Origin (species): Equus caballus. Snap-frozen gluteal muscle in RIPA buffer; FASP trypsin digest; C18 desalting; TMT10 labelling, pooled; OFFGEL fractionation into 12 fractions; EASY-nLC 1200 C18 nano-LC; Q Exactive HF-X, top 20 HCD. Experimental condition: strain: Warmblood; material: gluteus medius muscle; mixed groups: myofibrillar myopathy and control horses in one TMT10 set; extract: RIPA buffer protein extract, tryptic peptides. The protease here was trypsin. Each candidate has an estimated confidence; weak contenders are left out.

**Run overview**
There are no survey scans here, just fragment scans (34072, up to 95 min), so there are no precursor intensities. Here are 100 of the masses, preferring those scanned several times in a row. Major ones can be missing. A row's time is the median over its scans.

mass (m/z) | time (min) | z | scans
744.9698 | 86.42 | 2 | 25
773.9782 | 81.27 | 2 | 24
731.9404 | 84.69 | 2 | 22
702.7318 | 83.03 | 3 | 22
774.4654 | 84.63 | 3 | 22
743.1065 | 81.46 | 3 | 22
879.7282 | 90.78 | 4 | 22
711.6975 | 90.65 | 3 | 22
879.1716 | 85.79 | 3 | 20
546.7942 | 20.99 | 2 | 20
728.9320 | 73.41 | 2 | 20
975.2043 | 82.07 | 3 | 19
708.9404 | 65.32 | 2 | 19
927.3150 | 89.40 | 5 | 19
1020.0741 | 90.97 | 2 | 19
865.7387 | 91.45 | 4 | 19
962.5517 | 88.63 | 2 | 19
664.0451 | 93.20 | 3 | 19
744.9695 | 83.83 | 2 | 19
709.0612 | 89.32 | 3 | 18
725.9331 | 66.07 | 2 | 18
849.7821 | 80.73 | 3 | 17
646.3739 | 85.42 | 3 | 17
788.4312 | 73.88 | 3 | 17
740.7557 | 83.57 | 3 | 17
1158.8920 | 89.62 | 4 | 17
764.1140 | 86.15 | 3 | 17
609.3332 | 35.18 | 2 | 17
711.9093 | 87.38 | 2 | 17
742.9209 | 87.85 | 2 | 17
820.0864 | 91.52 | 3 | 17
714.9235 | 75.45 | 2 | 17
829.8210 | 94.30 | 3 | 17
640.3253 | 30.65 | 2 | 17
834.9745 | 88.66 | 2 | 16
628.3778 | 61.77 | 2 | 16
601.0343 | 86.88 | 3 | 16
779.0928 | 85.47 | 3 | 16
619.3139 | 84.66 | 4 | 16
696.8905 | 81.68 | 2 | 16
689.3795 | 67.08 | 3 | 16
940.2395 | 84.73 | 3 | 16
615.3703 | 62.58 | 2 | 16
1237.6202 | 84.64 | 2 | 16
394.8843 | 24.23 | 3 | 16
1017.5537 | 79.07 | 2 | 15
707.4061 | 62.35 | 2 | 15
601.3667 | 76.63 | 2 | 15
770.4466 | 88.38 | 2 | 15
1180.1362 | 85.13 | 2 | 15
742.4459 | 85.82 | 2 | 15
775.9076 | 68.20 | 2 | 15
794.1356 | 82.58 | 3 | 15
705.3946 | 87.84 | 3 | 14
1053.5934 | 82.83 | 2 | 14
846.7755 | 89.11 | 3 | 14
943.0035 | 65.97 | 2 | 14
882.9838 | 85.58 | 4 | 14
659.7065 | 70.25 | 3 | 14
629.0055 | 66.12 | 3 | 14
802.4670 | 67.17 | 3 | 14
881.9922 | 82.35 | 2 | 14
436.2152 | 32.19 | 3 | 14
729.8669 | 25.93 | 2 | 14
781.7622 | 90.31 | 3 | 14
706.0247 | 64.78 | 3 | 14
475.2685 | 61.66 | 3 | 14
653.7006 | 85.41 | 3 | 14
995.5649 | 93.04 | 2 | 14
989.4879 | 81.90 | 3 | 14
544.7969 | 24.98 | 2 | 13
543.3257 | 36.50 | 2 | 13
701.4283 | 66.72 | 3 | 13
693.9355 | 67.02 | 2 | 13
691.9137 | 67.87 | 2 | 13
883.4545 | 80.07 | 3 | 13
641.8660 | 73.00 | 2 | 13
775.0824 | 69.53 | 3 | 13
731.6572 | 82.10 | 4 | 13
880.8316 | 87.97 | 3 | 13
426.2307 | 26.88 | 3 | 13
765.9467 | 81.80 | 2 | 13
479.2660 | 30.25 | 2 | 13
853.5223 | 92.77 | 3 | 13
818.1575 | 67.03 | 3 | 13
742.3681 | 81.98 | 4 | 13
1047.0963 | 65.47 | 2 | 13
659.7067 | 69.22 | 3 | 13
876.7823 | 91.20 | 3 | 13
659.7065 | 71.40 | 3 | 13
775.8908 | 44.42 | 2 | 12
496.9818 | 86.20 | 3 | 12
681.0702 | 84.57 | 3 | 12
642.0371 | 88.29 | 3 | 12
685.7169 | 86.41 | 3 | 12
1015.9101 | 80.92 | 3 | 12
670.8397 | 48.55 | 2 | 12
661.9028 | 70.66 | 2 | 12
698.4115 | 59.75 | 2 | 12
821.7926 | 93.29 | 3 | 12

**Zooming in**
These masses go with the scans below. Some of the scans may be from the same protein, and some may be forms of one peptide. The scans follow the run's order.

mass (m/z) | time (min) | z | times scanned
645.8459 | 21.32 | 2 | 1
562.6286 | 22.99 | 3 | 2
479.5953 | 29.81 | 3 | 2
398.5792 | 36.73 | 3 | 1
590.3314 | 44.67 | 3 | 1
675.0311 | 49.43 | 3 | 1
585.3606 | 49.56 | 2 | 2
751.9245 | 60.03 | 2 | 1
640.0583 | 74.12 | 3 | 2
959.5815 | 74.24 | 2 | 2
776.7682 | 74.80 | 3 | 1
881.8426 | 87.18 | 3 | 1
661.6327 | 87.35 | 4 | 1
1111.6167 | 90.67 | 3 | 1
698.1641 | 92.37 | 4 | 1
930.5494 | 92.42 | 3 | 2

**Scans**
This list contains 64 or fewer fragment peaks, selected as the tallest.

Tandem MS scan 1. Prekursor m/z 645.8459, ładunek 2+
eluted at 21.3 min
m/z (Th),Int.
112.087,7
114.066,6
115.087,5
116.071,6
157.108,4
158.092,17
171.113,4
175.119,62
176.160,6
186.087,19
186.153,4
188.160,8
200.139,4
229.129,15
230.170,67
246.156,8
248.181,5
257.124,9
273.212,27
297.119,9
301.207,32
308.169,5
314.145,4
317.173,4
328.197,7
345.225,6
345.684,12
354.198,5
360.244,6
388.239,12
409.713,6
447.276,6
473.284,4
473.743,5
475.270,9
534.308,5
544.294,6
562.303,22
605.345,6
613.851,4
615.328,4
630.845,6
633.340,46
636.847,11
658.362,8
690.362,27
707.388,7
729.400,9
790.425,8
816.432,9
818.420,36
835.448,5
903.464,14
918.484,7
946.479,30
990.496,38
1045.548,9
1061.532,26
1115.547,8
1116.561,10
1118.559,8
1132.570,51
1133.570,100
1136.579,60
Peak identities:
* 112.087 = imm(R-NH3)
* 157.108 = y_1-H2O
* 158.092 = y_1-NH3
* 171.113 = int(VA)
* 175.119 = y_1
* 186.087 = int(GQ)
* 229.129 = y_2-NH3
* 230.170 = intact tag
* 246.156 = y_2
* 257.124 = int(QQ)
* 273.212 = a_1
* 301.207 = b_1
* 314.145 = int(GQQ)
* 328.197 = y_3-NH3
* 345.225 = y_3
* 360.244 = a_2
* 388.239 = b_2
* 447.276 = a_3
* 473.284 = y_4
* 475.270 = b_3
* 534.308 = a_4
* 544.294 = b_4-H2O
* 562.303 = b_4
* 605.345 = a_5
* 615.328 = b_5-H2O
* 633.340 = b_5
* 636.847 = precursor-H2O++
* 658.362 = y_6
* 690.362 = b_6
* 729.400 = y_7
* 790.425 = a_7
* 816.432 = y_8
* 818.420 = b_7
* 903.464 = y_9
* 918.484 = a_8
* 946.479 = b_8
* 990.496 = y_10
* 1045.548 = b_9
Peptide matches:
1. [+229.1629]-ASSSAGQQVAR 0.99
From: Basement membrane-specific heparan sulfate proteoglycan core protein (HSPG2, F7C0I7)

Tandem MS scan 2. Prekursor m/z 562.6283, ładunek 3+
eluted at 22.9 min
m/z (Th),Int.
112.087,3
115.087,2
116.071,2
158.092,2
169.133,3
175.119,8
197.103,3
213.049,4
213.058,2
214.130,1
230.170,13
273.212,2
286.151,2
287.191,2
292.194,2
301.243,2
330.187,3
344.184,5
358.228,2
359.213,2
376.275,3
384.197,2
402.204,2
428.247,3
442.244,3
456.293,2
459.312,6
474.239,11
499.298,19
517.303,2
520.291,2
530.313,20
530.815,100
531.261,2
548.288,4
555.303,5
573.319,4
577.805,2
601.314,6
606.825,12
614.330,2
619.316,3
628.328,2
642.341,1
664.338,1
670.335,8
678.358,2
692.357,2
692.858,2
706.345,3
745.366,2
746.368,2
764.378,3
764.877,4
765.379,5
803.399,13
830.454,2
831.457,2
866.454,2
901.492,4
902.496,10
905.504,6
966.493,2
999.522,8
Peak identities:
* 112.087 = imm(R-NH3)
* 158.092 = y_1-NH3
* 175.119 = y_1
* 230.170 = intact tag
* 286.151 = y_2-NH3
* 344.184 = b_4++
* 359.213 = b_1
* 384.197 = b_5-NH3++
* 402.204 = y_7++
* 442.244 = b_6++
* 474.239 = b_2
* 531.261 = b_3
* 577.805 = b_9++
* 606.825 = y_11++
* 619.316 = y_5
* 628.328 = b_10++
* 664.338 = y_12++
* 670.335 = b_4-NH3
* 692.357 = b_11++
* 692.858 = b_11++ M+1
* 706.345 = y_6
* 803.399 = y_7
* 866.454 = b_6-NH3
* 999.522 = y_9
Peptide matches:
1. [+229.1629]-EDGRPVPSSTQQR 0.99
From: Basement membrane-specific heparan sulfate proteoglycan core protein (HSPG2, F7C0I7)

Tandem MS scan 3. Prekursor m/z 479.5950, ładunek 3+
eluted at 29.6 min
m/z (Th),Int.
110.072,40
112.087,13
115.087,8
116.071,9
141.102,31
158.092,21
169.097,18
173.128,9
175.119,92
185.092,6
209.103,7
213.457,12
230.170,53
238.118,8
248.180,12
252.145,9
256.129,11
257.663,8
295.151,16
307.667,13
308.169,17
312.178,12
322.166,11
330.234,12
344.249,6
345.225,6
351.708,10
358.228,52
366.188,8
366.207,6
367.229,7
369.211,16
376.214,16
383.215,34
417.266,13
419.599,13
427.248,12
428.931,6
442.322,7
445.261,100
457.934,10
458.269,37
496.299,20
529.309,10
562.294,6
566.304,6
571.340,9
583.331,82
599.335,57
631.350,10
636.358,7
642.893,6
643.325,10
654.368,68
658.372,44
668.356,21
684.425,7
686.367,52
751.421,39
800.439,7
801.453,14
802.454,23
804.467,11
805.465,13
Peak identities:
* 110.072 = imm(H)
* 112.087 = imm(R-NH3)
* 141.102 = int(PA-CO)
* 158.092 = y_1-NH3
* 169.097 = int(PA)
* 175.119 = y_1
* 185.092 = int(SP)
* 209.103 = int(AH)
* 230.170 = intact tag
* 238.118 = int(SPA-H2O)
* 256.129 = int(SPA)
* 295.151 = y_2-NH3
* 312.178 = y_2
* 330.234 = a_1
* 358.228 = b_1
* 366.188 = y_3-NH3
* 369.211 = int(PASL)
* 376.214 = y_7++
* 383.215 = y_3
* 417.266 = a_2
* 427.248 = b_2-H2O
* 445.261 = b_2
* 496.299 = y_4
* 566.304 = y_5-NH3
* 571.340 = a_4
* 583.331 = y_5
* 599.335 = b_4
* 636.358 = y_6-H2O
* 654.368 = y_6
* 658.372 = a_5
* 668.356 = b_5-H2O
* 686.367 = b_5
* 751.421 = y_7
Peptide matches:
1. [+229.1629]-QSPGSPASLAHR 0.99
From: Basement membrane-specific heparan sulfate proteoglycan core protein (HSPG2, F7C0I7)

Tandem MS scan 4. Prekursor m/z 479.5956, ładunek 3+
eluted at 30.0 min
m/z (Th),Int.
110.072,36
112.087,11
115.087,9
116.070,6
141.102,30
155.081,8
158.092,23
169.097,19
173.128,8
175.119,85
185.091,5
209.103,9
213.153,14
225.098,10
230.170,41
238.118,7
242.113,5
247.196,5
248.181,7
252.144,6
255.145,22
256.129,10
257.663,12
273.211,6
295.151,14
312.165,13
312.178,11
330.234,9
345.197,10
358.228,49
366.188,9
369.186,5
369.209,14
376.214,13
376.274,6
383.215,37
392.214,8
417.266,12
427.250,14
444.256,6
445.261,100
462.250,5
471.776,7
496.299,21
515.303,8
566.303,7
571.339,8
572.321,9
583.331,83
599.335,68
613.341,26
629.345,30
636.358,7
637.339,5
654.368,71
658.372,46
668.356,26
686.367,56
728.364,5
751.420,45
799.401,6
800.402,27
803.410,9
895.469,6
Same precursor as scan 3 and at about the same time. The peaks in common include that scan's y_1, y_2, y_3, y_4, y_5, y_6, y_7 and y_7++.
Peak identities:
* 110.072 = imm(H)
* 112.087 = imm(R-NH3)
* 141.102 = int(PA-CO)
* 155.081 = int(PG)
* 158.092 = y_1-NH3
* 169.097 = int(PA)
* 175.119 = y_1
* 185.091 = int(SP)
* 209.103 = int(AH)
* 230.170 = intact tag
* 238.118 = int(SPA-H2O)
* 242.113 = int(SPG)
* 256.129 = int(SPA)
* 295.151 = y_2-NH3
* 312.178 = y_2
* 330.234 = a_1
* 358.228 = b_1
* 366.188 = y_3-NH3
* 376.214 = y_7++
* 383.215 = y_3
* 417.266 = a_2
* 427.250 = b_2-H2O
* 445.261 = b_2
* 496.299 = y_4
* 566.303 = y_5-NH3
* 571.339 = a_4
* 583.331 = y_5
* 599.335 = b_4
* 636.358 = y_6-H2O
* 637.339 = y_6-NH3
* 654.368 = y_6
* 658.372 = a_5
* 668.356 = b_5-H2O
* 686.367 = b_5
* 751.420 = y_7
* 895.469 = y_9
Peptide matches:
1. [+229.1629]-QSPGSPASLAHR 0.99
From: Basement membrane-specific heparan sulfate proteoglycan core protein (HSPG2, F7C0I7)
Likely interfering peptide: [+229.1629]-DGLGGPGR/2 at m/z 479.27, with b_3 515.303, b_4 572.321, y_7 613.341, b_5 629.345

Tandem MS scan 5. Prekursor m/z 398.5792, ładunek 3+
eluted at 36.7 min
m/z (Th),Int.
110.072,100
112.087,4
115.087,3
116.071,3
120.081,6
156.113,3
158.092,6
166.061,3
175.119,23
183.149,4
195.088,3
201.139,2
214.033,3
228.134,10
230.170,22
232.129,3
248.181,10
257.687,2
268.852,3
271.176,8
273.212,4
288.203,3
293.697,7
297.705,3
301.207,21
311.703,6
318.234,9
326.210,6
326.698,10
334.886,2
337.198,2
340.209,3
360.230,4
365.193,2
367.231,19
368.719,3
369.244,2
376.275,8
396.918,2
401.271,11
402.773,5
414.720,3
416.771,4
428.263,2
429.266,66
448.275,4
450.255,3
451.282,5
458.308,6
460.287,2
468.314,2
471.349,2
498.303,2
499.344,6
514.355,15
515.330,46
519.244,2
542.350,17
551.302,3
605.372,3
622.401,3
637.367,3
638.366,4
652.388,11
Peak identities:
* 110.072 = imm(H)
* 112.087 = imm(R-NH3)
* 158.092 = y_1-NH3
* 175.119 = y_1
* 195.088 = int(HG)
* 228.134 = int(GGI)
* 230.170 = intact tag
* 271.176 = y_2-NH3
* 273.212 = a_1
* 288.203 = y_2
* 301.207 = b_1
* 326.698 = y_6++
* 340.209 = b_4++
* 365.193 = int(IHGG)
* 368.719 = b_5++
* 401.271 = a_2
* 429.266 = b_2
* 458.308 = y_4
* 498.303 = y_5-NH3
* 514.355 = a_3
* 515.330 = y_5
* 542.350 = b_3
* 652.388 = y_6
Peptide matches:
1. [+229.1629]-AQIHGGILR 0.99
From: Basement membrane-specific heparan sulfate proteoglycan core protein (HSPG2, F7C0I7)

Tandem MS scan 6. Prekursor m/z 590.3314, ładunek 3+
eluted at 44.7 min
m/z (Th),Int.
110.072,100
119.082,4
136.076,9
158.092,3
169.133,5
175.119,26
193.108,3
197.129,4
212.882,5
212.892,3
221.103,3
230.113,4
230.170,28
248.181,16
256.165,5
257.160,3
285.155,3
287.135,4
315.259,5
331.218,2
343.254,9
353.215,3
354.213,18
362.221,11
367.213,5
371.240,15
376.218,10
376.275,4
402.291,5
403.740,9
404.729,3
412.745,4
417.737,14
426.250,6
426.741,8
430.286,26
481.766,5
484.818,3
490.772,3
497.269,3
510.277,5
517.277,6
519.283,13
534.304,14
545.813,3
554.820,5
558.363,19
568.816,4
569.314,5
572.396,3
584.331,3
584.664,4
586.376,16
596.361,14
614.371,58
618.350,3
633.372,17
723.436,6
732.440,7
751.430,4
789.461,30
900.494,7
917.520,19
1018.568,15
Peak identities:
* 110.072 = imm(H)
* 136.076 = imm(Y)
* 158.092 = y_1-NH3
* 169.133 = int(PV-CO)
* 175.119 = y_1
* 197.129 = int(PV)
* 230.113 = int(TQ)
* 230.170 = intact tag
* 256.165 = int(GVV)
* 257.160 = y_2-NH3
* 285.155 = int(QGV)
* 287.135 = int(TQG)
* 315.259 = a_1
* 343.254 = b_1
* 354.213 = y_3-NH3
* 367.213 = b_5-H2O++
* 371.240 = y_3
* 376.218 = b_5++
* 402.291 = a_2
* 417.737 = b_6-H2O++
* 426.741 = b_6++
* 430.286 = b_2
* 481.766 = b_7-H2O++
* 490.772 = b_7++
* 510.277 = b_8-H2O++
* 517.277 = y_4-NH3
* 519.283 = b_8++
* 534.304 = y_4
* 568.816 = b_9++
* 569.314 = y_10-H2O++
* 584.331 = precursor-H2O+++
* 584.664 = precursor-NH3+++
* 586.376 = a_4
* 596.361 = b_4-H2O
* 614.371 = b_4
* 618.350 = b_10++
* 633.372 = y_5
* 723.436 = a_5
* 732.440 = y_6
* 751.430 = b_5
* 789.461 = y_7
* 900.494 = y_8-NH3
* 917.520 = y_8
* 1018.568 = y_9
Peptide matches:
1. [+229.1629]-LSPSHTQGVVYPVR 0.99
From: Basement membrane-specific heparan sulfate proteoglycan core protein (HSPG2, F7C0I7)

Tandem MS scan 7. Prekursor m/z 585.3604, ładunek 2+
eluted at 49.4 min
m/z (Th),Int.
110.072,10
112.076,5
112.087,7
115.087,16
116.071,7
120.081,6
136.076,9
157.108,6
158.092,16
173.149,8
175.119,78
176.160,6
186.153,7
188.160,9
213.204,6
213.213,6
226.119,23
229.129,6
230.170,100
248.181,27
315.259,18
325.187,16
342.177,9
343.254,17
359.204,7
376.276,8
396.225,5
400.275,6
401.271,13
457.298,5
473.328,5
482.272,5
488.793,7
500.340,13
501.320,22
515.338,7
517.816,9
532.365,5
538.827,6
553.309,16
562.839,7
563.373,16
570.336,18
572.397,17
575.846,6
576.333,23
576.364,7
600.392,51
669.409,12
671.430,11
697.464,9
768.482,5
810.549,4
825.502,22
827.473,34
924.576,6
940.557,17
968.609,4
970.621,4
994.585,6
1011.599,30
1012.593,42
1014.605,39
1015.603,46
Peak identities:
* 112.087 = imm(R-NH3)
* 157.108 = y_1-H2O
* 158.092 = y_1-NH3
* 175.119 = y_1
* 229.129 = y_2-NH3
* 230.170 = intact tag
* 315.259 = a_1
* 325.187 = int(VPQ)
* 343.254 = b_1
* 396.225 = int(PQVA)
* 400.275 = b_2
* 473.328 = a_3
* 501.320 = b_3
* 553.309 = y_5-NH3
* 570.336 = y_5
* 572.397 = a_4
* 576.364 = precursor-H2O++
* 600.392 = b_4
* 669.409 = y_6
* 825.502 = b_6
* 827.473 = y_8
* 924.576 = b_7
Peptide matches:
1. [+229.1629]-LGTVPQVAR 0.99
From: Basement membrane-specific heparan sulfate proteoglycan core protein (HSPG2, F7C0I7)

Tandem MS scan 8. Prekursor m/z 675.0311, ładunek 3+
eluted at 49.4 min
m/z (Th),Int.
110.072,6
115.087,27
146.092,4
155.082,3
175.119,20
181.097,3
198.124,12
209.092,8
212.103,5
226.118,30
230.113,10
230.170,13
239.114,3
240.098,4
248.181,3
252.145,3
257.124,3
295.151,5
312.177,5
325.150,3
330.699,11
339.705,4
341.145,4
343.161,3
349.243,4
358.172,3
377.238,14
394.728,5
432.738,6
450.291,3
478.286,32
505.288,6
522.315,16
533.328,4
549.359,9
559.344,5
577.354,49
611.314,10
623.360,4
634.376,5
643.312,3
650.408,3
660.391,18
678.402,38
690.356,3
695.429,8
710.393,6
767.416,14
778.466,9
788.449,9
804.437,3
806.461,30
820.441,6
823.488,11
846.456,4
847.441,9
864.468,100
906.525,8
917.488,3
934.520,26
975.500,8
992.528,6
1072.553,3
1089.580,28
Peak identities:
* 110.072 = imm(H)
* 155.082 = int(PG)
* 175.119 = y_1
* 198.124 = int(QP-CO)
* 212.103 = int(TQ-H2O)
* 226.118 = int(QP)
* 230.113 = int(TQ)
* 230.170 = intact tag
* 257.124 = int(QQ)
* 295.151 = y_2-NH3
* 312.177 = y_2
* 343.161 = int(PGST)
* 349.243 = a_1
* 358.172 = int(TQQ)
* 377.238 = b_1
* 432.738 = y_8++
* 450.291 = a_2
* 478.286 = b_2
* 505.288 = y_4-NH3
* 522.315 = y_4
* 549.359 = a_3
* 559.344 = b_3-H2O
* 577.354 = b_3
* 623.360 = y_5
* 650.408 = a_4
* 660.391 = b_4-H2O
* 678.402 = b_4
* 710.393 = y_6
* 767.416 = y_7
* 778.466 = a_5
* 788.449 = b_5-H2O
* 806.461 = b_5
* 846.456 = y_8-H2O
* 847.441 = y_8-NH3
* 864.468 = y_8
* 906.525 = a_6
* 917.488 = b_6-NH3
* 934.520 = b_6
* 975.500 = y_9-NH3
* 992.528 = y_9
* 1072.553 = y_10-NH3
* 1089.580 = y_10
Peptide matches:
1. [+229.1629]-FTVTQQPQPGSTPLHR 0.99
From: Basement membrane-specific heparan sulfate proteoglycan core protein (HSPG2, F7C0I7)

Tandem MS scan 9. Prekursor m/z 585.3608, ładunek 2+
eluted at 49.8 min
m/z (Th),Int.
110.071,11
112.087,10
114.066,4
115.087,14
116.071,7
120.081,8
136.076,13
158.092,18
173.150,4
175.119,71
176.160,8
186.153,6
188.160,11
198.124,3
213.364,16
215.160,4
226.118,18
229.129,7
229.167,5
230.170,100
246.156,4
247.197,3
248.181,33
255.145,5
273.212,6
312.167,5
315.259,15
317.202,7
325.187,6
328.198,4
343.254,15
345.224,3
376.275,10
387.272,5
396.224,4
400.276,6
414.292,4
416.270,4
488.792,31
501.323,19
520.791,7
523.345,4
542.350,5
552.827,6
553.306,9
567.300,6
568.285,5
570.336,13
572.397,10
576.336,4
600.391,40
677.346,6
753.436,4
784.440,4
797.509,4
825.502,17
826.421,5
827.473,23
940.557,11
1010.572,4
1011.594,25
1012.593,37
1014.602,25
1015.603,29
The same precursor as scan 7 and at about the same time. Recurring here: scan 7's b_1, b_2, b_3, b_4, b_6, y_1, y_5 and y_8.
Peak identities:
* 112.087 = imm(R-NH3)
* 158.092 = y_1-NH3
* 175.119 = y_1
* 229.129 = y_2-NH3
* 230.170 = intact tag
* 246.156 = y_2
* 315.259 = a_1
* 325.187 = int(VPQ)
* 328.198 = y_3-NH3
* 343.254 = b_1
* 345.224 = y_3
* 396.224 = int(PQVA)
* 400.276 = b_2
* 501.323 = b_3
* 553.306 = y_5-NH3
* 570.336 = y_5
* 572.397 = a_4
* 600.391 = b_4
* 797.509 = a_6
* 825.502 = b_6
* 827.473 = y_8
Peptide matches:
1. [+229.1629]-LGTVPQVAR 0.99
From: Basement membrane-specific heparan sulfate proteoglycan core protein (HSPG2, F7C0I7)

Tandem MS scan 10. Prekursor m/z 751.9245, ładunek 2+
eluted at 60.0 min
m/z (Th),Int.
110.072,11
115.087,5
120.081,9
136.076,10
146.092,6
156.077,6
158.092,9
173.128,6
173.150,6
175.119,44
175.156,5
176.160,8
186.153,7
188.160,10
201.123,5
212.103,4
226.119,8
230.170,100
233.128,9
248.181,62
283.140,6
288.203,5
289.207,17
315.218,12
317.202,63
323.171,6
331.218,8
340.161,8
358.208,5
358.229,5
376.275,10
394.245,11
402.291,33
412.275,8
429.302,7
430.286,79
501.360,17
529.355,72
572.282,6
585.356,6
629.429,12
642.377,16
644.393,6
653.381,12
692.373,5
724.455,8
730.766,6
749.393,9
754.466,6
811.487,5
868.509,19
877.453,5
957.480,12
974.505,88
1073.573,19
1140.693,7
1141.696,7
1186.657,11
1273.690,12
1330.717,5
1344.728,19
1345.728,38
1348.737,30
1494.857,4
Peak identities:
* 136.076 = imm(Y)
* 158.092 = y_1-NH3
* 173.128 = int(SL-CO)
* 175.119 = y_1
* 201.123 = int(SL)
* 212.103 = int(GGP)
* 226.119 = int(PQ)
* 230.170 = intact tag
* 283.140 = int(PQG)
* 288.203 = y_2
* 289.207 = a_1
* 317.202 = b_1
* 340.161 = int(PQGG)
* 358.208 = y_3-NH3
* 402.291 = a_2
* 412.275 = b_2-H2O
* 430.286 = b_2
* 501.360 = a_3
* 529.355 = b_3
* 692.373 = y_6
* 749.393 = y_7
* 754.466 = b_5
* 811.487 = b_6
* 868.509 = b_7
* 877.453 = y_8
* 957.480 = y_9-NH3
* 974.505 = y_9
* 1073.573 = y_10
* 1186.657 = y_11
Peptide matches:
1. [+229.1629]-SIVPQGGPYSLR 0.99
From: Basement membrane-specific heparan sulfate proteoglycan core protein (HSPG2, F7C0I7)

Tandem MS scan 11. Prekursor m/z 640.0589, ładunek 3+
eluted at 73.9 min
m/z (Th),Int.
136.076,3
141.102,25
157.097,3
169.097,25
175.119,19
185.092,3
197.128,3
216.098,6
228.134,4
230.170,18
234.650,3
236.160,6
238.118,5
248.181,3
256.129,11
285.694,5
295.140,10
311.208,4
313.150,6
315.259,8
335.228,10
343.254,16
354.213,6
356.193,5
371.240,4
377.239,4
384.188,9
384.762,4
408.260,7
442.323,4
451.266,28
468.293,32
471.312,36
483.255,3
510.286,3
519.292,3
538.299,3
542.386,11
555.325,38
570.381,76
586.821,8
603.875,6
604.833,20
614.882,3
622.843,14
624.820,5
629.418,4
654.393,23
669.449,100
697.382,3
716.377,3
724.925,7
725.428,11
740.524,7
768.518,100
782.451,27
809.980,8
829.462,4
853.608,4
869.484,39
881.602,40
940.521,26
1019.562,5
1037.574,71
Peak identities:
* 141.102 = int(PA-CO)
* 157.097 = int(SP-CO)
* 169.097 = int(PA)
* 175.119 = y_1
* 185.092 = int(SP)
* 197.128 = int(PV)
* 216.098 = int(ASG)
* 228.134 = int(QV)
* 230.170 = intact tag
* 234.650 = y_4++
* 238.118 = int(PAS-H2O)
* 256.129 = int(PAS)
* 313.150 = int(PASG)
* 315.259 = a_1
* 343.254 = b_1
* 354.213 = y_3-NH3
* 371.240 = y_3
* 384.188 = int(PASGA)
* 451.266 = y_4-NH3
* 468.293 = y_4
* 471.312 = b_2
* 483.255 = int(PASGAV)
* 510.286 = y_11-H2O++
* 519.292 = y_11++
* 538.299 = y_5-NH3
* 542.386 = a_3
* 555.325 = y_5
* 570.381 = b_3
* 654.393 = y_6
* 669.449 = b_4
* 725.428 = y_7
* 740.524 = a_5
* 768.518 = b_5
* 782.451 = y_8
* 853.608 = a_6
* 869.484 = y_9
* 881.602 = b_6
* 940.521 = y_10
* 1019.562 = y_11-H2O
* 1037.574 = y_11
Peptide matches:
1. [+229.1629]-IQVVVLPASGAVSPPVR 0.99
From: Basement membrane-specific heparan sulfate proteoglycan core protein (HSPG2, F7C0I7)

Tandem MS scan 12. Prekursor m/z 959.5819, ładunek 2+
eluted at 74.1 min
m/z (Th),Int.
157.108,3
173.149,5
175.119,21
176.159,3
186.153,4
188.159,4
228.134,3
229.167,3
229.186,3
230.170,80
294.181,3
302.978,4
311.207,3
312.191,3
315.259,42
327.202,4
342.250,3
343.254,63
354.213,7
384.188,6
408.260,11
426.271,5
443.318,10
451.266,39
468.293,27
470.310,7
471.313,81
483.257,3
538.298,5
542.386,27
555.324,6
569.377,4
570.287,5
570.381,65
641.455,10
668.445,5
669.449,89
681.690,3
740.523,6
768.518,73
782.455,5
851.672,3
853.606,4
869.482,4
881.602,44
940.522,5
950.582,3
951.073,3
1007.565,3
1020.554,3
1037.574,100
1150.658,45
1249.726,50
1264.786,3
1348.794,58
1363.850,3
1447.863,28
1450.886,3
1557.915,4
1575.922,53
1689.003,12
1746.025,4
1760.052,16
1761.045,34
The same neutral mass as scan 11, at another charge and at about the same time. Shared peaks include scan 11's b_6, y_1, y_4, y_5, y_8, y_9, y_10 and y_11.
Peak identities:
* 157.108 = y_1-H2O
* 175.119 = y_1
* 228.134 = int(QV)
* 230.170 = intact tag
* 294.181 = int(PPV)
* 315.259 = a_1
* 327.202 = int(QVV)
* 343.254 = b_1
* 354.213 = y_3-NH3
* 384.188 = int(PASGA)
* 426.271 = int(QVVV)
* 443.318 = a_2
* 451.266 = y_4-NH3
* 468.293 = y_4
* 471.313 = b_2
* 483.257 = int(PASGAV)
* 538.298 = y_5-NH3
* 542.386 = a_3
* 555.324 = y_5
* 570.381 = b_3
* 641.455 = a_4
* 669.449 = b_4
* 740.523 = a_5
* 768.518 = b_5
* 782.455 = y_8
* 853.606 = a_6
* 869.482 = y_9
* 881.602 = b_6
* 940.522 = y_10
* 950.582 = precursor-H2O++
* 951.073 = precursor-NH3++
* 1020.554 = y_11-NH3
* 1037.574 = y_11
* 1150.658 = y_12
* 1249.726 = y_13
* 1264.786 = b_11
* 1348.794 = y_14
* 1363.850 = b_12
* 1447.863 = y_15
* 1450.886 = b_13
* 1557.915 = y_16-H2O
* 1575.922 = y_16
Peptide matches:
1. [+229.1629]-IQVVVLPASGAVSPPVR 0.99
From: Basement membrane-specific heparan sulfate proteoglycan core protein (HSPG2, F7C0I7)

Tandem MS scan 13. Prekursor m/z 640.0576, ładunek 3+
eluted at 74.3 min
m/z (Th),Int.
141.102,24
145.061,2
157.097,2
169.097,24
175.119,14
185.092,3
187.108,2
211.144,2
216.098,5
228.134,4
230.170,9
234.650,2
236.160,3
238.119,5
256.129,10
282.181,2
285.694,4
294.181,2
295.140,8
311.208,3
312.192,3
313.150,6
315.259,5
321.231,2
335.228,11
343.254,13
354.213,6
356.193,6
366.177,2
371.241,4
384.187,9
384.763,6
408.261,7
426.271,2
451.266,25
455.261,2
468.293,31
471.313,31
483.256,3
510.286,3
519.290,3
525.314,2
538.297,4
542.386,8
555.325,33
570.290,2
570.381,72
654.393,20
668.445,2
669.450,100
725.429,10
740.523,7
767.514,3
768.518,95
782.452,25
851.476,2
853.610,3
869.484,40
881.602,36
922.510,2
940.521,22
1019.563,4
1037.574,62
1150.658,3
Same neutral mass as scan 12, at another charge and at about the same time. Recurring here: scan 12's y_1, y_4, y_5, y_8, y_9, y_10, y_11 and y_12.
Peak identities:
* 141.102 = int(PA-CO)
* 145.061 = int(SG)
* 157.097 = int(SP-CO)
* 169.097 = int(PA)
* 175.119 = y_1
* 185.092 = int(SP)
* 187.108 = int(VS)
* 211.144 = int(LP)
* 216.098 = int(ASG)
* 228.134 = int(QV)
* 230.170 = intact tag
* 234.650 = y_4++
* 238.119 = int(PAS-H2O)
* 256.129 = int(PAS)
* 282.181 = int(LPA)
* 294.181 = int(PPV)
* 313.150 = int(PASG)
* 315.259 = a_1
* 343.254 = b_1
* 354.213 = y_3-NH3
* 371.241 = y_3
* 384.187 = int(PASGA)
* 426.271 = int(QVVV)
* 451.266 = y_4-NH3
* 468.293 = y_4
* 471.313 = b_2
* 483.256 = int(PASGAV)
* 510.286 = y_11-H2O++
* 519.290 = y_11++
* 538.297 = y_5-NH3
* 542.386 = a_3
* 555.325 = y_5
* 570.381 = b_3
* 654.393 = y_6
* 669.450 = b_4
* 725.429 = y_7
* 740.523 = a_5
* 768.518 = b_5
* 782.452 = y_8
* 851.476 = y_9-H2O
* 853.610 = a_6
* 869.484 = y_9
* 881.602 = b_6
* 922.510 = y_10-H2O
* 940.521 = y_10
* 1019.563 = y_11-H2O
* 1037.574 = y_11
* 1150.658 = y_12
Peptide matches:
1. [+229.1629]-IQVVVLPASGAVSPPVR 0.99
From: Basement membrane-specific heparan sulfate proteoglycan core protein (HSPG2, F7C0I7)

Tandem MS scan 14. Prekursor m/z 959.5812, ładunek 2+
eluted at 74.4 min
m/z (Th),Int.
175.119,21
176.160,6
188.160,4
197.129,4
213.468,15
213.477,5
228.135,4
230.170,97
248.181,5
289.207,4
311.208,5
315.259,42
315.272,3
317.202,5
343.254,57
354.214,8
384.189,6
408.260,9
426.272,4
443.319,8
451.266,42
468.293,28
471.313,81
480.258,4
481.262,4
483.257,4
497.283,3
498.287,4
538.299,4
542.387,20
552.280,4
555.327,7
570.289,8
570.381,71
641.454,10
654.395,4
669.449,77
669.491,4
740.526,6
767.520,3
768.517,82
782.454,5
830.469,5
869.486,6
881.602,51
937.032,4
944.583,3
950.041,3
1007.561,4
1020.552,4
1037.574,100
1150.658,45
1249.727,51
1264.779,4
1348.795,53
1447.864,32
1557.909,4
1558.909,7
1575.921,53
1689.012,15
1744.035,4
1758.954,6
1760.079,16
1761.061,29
The same precursor as scan 12 and at about the same time. Recurring here: scan 12's y_8, y_9, y_11, y_12, y_13, y_14, y_15 and y_16.
Peak identities:
* 175.119 = y_1
* 197.129 = int(PV)
* 228.135 = int(QV)
* 230.170 = intact tag
* 315.259 = a_1
* 343.254 = b_1
* 354.214 = y_3-NH3
* 384.189 = int(PASGA)
* 426.272 = int(QVVV)
* 443.319 = a_2
* 451.266 = y_4-NH3
* 468.293 = y_4
* 471.313 = b_2
* 483.257 = int(PASGAV)
* 538.299 = y_5-NH3
* 542.387 = a_3
* 555.327 = y_5
* 570.381 = b_3
* 641.454 = a_4
* 654.395 = y_6
* 669.449 = b_4
* 740.526 = a_5
* 768.517 = b_5
* 782.454 = y_8
* 869.486 = y_9
* 881.602 = b_6
* 1020.552 = y_11-NH3
* 1037.574 = y_11
* 1150.658 = y_12
* 1249.727 = y_13
* 1264.779 = b_11
* 1348.795 = y_14
* 1447.864 = y_15
* 1557.909 = y_16-H2O
* 1575.921 = y_16
Peptide matches:
1. [+229.1629]-IQVVVLPASGAVSPPVR 0.99
From: Basement membrane-specific heparan sulfate proteoglycan core protein (HSPG2, F7C0I7)

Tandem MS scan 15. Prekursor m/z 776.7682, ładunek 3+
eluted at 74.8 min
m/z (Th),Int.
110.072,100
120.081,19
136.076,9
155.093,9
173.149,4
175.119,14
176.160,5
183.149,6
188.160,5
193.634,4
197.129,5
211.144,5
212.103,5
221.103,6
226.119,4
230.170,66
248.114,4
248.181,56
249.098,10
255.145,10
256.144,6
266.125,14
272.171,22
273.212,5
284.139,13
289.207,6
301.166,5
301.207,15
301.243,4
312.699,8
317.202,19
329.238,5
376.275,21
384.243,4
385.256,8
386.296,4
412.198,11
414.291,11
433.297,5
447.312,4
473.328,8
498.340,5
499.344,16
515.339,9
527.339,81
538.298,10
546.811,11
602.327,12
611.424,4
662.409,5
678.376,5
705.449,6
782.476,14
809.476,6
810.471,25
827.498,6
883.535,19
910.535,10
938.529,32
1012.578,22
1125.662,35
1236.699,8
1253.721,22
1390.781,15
Peak identities:
* 110.072 = imm(H)
* 175.119 = y_1
* 183.149 = int(PL-CO)
* 211.144 = int(PL)
* 230.170 = intact tag
* 255.145 = y_2-NH3
* 256.144 = int(PW-CO)
* 266.125 = int(QH)
* 272.171 = y_2
* 284.139 = int(PW)
* 289.207 = a_1
* 317.202 = b_1
* 385.256 = y_3
* 412.198 = int(PWQ)
* 498.340 = y_4
* 499.344 = a_3
* 527.339 = b_3
* 538.298 = b_7++
* 602.327 = b_8++
* 611.424 = y_5
* 782.476 = a_5
* 810.471 = b_5
* 883.535 = y_8
* 910.535 = a_6
* 938.529 = b_6
* 1012.578 = y_9
* 1125.662 = y_10
* 1236.699 = y_11-NH3
* 1253.721 = y_11
* 1390.781 = y_12
Peptide matches:
1. [+229.1629]-SPLPWQHQLEGNTLIIPR 0.99
From: Basement membrane-specific heparan sulfate proteoglycan core protein (HSPG2, F7C0I7)

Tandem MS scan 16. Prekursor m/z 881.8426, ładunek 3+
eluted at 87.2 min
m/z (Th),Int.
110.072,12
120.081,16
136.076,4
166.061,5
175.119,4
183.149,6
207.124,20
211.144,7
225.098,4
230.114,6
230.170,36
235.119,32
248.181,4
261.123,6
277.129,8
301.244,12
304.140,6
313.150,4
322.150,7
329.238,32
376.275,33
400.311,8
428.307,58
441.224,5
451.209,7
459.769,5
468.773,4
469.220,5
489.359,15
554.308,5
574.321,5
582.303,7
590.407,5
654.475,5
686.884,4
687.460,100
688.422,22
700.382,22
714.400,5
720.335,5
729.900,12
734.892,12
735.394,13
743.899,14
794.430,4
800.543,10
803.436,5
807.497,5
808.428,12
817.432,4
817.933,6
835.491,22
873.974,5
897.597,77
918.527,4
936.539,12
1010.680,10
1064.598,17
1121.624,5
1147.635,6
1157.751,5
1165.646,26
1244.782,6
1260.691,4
Peak identities:
* 110.072 = imm(H)
* 120.081 = imm(F)
* 136.076 = imm(Y)
* 183.149 = int(LP-CO)
* 207.124 = int(PH-CO)
* 211.144 = int(LP)
* 225.098 = int(HS)
* 230.114 = int(TQ)
* 230.170 = intact tag
* 235.119 = int(PH)
* 261.123 = int(PY)
* 301.244 = a_1
* 304.140 = int(PHS-H2O)
* 322.150 = int(PHS)
* 329.238 = b_1
* 376.275 = y_1
* 400.311 = a_2
* 428.307 = b_2
* 469.220 = int(PHSF)
* 489.359 = y_2
* 582.303 = int(PHSFL)
* 590.407 = y_3
* 687.460 = y_4
* 688.422 = b_4
* 700.382 = b_10++
* 734.892 = b_11-H2O++
* 735.394 = b_11-H2O++ M+1
* 743.899 = b_11++
* 800.543 = y_5
* 807.497 = a_5
* 808.428 = b_12-H2O++
* 817.432 = b_12++
* 817.933 = b_12++ M+1
* 835.491 = b_5
* 873.974 = b_13++
* 897.597 = y_6
* 918.527 = b_6-H2O
* 936.539 = b_6
* 1010.680 = y_7
* 1064.598 = b_7
* 1147.635 = b_8-H2O
* 1157.751 = y_8
* 1165.646 = b_8
* 1244.782 = y_9
Peptide matches:
1. [+229.1629]-VVPYFTQTPHSFLPLPTIK[+229.1629] 0.99
From: Basement membrane-specific heparan sulfate proteoglycan core protein (HSPG2, F7C0I7)

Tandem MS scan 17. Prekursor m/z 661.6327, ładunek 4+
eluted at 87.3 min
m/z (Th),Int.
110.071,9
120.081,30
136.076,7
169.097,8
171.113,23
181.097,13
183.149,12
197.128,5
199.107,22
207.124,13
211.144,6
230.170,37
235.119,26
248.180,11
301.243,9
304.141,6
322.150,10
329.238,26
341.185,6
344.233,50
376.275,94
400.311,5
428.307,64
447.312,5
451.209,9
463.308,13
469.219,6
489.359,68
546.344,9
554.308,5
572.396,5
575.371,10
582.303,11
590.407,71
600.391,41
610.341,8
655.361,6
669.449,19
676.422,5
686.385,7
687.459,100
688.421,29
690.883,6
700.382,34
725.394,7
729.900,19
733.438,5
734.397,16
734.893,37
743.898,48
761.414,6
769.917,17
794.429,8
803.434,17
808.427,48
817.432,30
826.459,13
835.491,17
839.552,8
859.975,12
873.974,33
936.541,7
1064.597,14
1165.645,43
Same neutral mass as scan 16, in a different charge state and at about the same time. Recurring here: that scan's b_10++, b_11++, b_12++, b_13++, y_1, y_2, y_3 and y_4.
Peak identities:
* 110.071 = imm(H)
* 120.081 = imm(F)
* 136.076 = imm(Y)
* 171.113 = int(TP-CO)
* 181.097 = int(TP-H2O)
* 183.149 = int(LP-CO)
* 197.128 = int(VP)
* 199.107 = int(TP)
* 207.124 = int(PH-CO)
* 211.144 = int(LP)
* 230.170 = intact tag
* 235.119 = int(PH)
* 301.243 = a_1
* 304.141 = int(PHS-H2O)
* 322.150 = int(PHS)
* 329.238 = b_1
* 344.233 = y_4++
* 376.275 = y_1
* 400.311 = a_2
* 428.307 = b_2
* 469.219 = int(PHSF)
* 489.359 = y_2
* 572.396 = y_3-H2O
* 582.303 = int(PHSFL)
* 590.407 = y_3
* 669.449 = y_4-H2O
* 687.459 = y_4
* 688.421 = b_4
* 700.382 = b_10++
* 734.893 = b_11-H2O++
* 743.898 = b_11++
* 808.427 = b_12-H2O++
* 817.432 = b_12++
* 835.491 = b_5
* 873.974 = b_13++
* 936.541 = b_6
* 1064.597 = b_7
* 1165.645 = b_8
Peptide matches:
1. [+229.1629]-VVPYFTQTPHSFLPLPTIK[+229.1629] 0.99
From: Basement membrane-specific heparan sulfate proteoglycan core protein (HSPG2, F7C0I7)

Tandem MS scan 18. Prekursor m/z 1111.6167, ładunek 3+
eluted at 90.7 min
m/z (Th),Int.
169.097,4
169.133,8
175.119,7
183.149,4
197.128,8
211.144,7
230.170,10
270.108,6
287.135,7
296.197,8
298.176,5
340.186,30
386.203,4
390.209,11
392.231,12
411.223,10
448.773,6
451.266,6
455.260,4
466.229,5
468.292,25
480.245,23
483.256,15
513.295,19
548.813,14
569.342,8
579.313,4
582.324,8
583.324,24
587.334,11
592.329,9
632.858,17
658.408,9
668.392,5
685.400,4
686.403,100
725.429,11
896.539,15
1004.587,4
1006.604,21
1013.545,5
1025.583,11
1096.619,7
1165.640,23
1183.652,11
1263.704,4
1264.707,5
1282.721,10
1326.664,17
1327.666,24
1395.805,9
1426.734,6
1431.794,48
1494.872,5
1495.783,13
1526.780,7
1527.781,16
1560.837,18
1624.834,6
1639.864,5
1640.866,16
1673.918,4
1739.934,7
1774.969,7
Peak identities:
* 175.119 = y_1
* 230.170 = intact tag
* 298.176 = int(VTP)
* 340.186 = int(PLE)
* 411.223 = int(PLEA)
* 451.266 = y_4-NH3
* 468.292 = y_4
* 569.342 = y_5
* 587.334 = b_5
* 658.408 = a_6
* 668.392 = b_6-H2O
* 686.403 = b_6
* 725.429 = y_7
* 896.539 = b_8
* 1006.604 = y_10
* 1025.583 = b_9
* 1096.619 = b_10
* 1165.640 = b_11-H2O
* 1183.652 = b_11
* 1263.704 = y_13-CH4SO
* 1264.707 = b_12-H2O
* 1282.721 = b_12
* 1395.805 = b_13
* 1431.794 = y_15-CH4SO
* 1494.872 = b_14
* 1495.783 = y_15
* 1560.837 = y_16-CH4SO
* 1624.834 = y_16
* 1673.918 = y_17-CH4SO
* 1774.969 = y_18-CH4SO
Peptide matches:
1. [+229.1629]-VGGGSVPLEASVLVTIEPASSM[+15.9949]PALGVTPPVR 0.99
From: Basement membrane-specific heparan sulfate proteoglycan core protein (HSPG2, F7C0I7)

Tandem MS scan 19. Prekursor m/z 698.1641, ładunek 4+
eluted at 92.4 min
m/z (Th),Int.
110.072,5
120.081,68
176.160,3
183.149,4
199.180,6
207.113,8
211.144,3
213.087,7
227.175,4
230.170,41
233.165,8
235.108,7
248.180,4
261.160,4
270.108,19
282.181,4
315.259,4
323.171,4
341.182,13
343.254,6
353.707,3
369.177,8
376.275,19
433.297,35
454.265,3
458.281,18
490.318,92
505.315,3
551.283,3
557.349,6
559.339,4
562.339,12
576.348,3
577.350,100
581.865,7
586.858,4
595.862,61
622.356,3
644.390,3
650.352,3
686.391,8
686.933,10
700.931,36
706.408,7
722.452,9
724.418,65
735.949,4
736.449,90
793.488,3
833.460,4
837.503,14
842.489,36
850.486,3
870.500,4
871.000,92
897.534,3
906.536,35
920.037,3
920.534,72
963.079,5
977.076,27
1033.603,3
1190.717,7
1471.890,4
Peak identities:
* 120.081 = imm(F)
* 183.149 = int(PL-CO)
* 199.180 = int(LL-CO)
* 207.113 = int(FS-CO)
* 211.144 = int(PL)
* 213.087 = int(PD)
* 227.175 = int(LL)
* 230.170 = intact tag
* 233.165 = int(LF-CO)
* 235.108 = int(FS)
* 261.160 = int(LF)
* 270.108 = int(PDG)
* 282.181 = int(PLA)
* 315.259 = a_1
* 343.254 = b_1
* 353.707 = y_5-H2O++
* 369.177 = int(PDGV)
* 376.275 = y_1
* 433.297 = y_2
* 458.281 = b_2
* 490.318 = y_3
* 551.283 = int(PLAPDG)
* 557.349 = b_3
* 559.339 = y_4-H2O
* 577.350 = y_4
* 586.858 = b_6-H2O++
* 595.862 = b_6++
* 644.390 = b_7++
* 686.391 = b_4
* 700.931 = b_8++
* 706.408 = y_5-H2O
* 724.418 = y_5
* 736.449 = b_9++
* 833.460 = b_5
* 837.503 = y_6
* 842.489 = b_11++
* 871.000 = b_12++
* 920.534 = b_13++
* 977.076 = b_14++
* 1190.717 = b_6
* 1471.890 = b_9
Peptide matches:
1. [+229.1629]-LDVEFK[+229.1629]PLAPDGVLLFSGGK[+229.1629] 0.99
From: Basement membrane-specific heparan sulfate proteoglycan core protein (HSPG2, F7C0I7)

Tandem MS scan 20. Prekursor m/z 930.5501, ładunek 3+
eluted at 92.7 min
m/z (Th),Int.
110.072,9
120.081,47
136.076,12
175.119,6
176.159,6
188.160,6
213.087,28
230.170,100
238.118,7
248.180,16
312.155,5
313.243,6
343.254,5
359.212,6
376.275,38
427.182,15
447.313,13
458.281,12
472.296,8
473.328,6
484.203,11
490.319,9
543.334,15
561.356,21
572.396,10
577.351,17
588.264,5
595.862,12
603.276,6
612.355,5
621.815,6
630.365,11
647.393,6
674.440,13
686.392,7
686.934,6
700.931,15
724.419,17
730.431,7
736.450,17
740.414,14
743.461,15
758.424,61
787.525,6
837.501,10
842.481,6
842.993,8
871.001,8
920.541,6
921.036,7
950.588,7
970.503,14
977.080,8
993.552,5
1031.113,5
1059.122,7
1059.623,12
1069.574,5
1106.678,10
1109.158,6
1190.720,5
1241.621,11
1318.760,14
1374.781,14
Same neutral mass as scan 19, in a different charge state and at about the same time. The peaks in common include that scan's b_12++, b_13++, b_14++, y_1, y_3, y_4, y_5 and y_6.
Peak identities:
* 120.081 = imm(F)
* 230.170 = intact tag
* 343.254 = b_1
* 376.275 = y_1
* 458.281 = b_2
* 490.319 = y_3
* 577.351 = y_4
* 595.862 = b_6++
* 686.392 = b_4
* 700.931 = b_8++
* 724.419 = y_5
* 736.450 = b_9++
* 837.501 = y_6
* 871.001 = b_12++
* 920.541 = b_13++
* 921.036 = b_13++ M+1
* 950.588 = y_7
* 977.080 = b_14++
* 1106.678 = y_9
* 1190.720 = b_6
* 1318.760 = y_11
Peptide matches:
1. [+229.1629]-LDVEFK[+229.1629]PLAPDGVLLFSGGK[+229.1629] 0.99
From: Basement membrane-specific heparan sulfate proteoglycan core protein (HSPG2, F7C0I7)

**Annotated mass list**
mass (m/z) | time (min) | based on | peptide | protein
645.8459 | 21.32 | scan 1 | [+229.1629]-ASSSAGQQVAR | HSPG2
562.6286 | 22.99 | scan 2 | [+229.1629]-EDGRPVPSSTQQR | HSPG2
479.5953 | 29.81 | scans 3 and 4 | [+229.1629]-QSPGSPASLAHR | HSPG2
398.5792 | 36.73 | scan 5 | [+229.1629]-AQIHGGILR | HSPG2
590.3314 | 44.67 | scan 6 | [+229.1629]-LSPSHTQGVVYPVR | HSPG2
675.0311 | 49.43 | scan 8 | [+229.1629]-FTVTQQPQPGSTPLHR | HSPG2
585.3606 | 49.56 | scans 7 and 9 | [+229.1629]-LGTVPQVAR | HSPG2
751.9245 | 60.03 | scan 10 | [+229.1629]-SIVPQGGPYSLR | HSPG2
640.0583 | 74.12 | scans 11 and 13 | [+229.1629]-IQVVVLPASGAVSPPVR | HSPG2
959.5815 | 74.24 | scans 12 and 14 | [+229.1629]-IQVVVLPASGAVSPPVR | HSPG2
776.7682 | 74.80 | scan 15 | [+229.1629]-SPLPWQHQLEGNTLIIPR | HSPG2
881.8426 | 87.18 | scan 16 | [+229.1629]-VVPYFTQTPHSFLPLPTIK[+229.1629] | HSPG2
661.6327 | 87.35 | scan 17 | [+229.1629]-VVPYFTQTPHSFLPLPTIK[+229.1629] | HSPG2
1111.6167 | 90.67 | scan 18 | [+229.1629]-VGGGSVPLEASVLVTIEPASSM[+15.9949]PALGVTPPVR | HSPG2
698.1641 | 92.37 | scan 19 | [+229.1629]-LDVEFK[+229.1629]PLAPDGVLLFSGGK[+229.1629] | HSPG2
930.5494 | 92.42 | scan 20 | [+229.1629]-LDVEFK[+229.1629]PLAPDGVLLFSGGK[+229.1629] | HSPG2

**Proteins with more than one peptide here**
- Scans 1, 2, 3, 4, 5, 6, 7, 8, 9, 10, 11, 12, 13, 14, 15, 16, 17, 18, 19 and 20: 13 peptides of Basement membrane-specific heparan sulfate proteoglycan core protein (HSPG2, F7C0I7). These scans cover residues 189-197, 1011-1026, 1686-1697, 1713-1725, 1911-1919, 1935-1945, 2038-2054, 2422-2453, 2537-2550, 3262-3279, 3674-3692, 3720-3731 and 3985-4004 of its 4423 residues.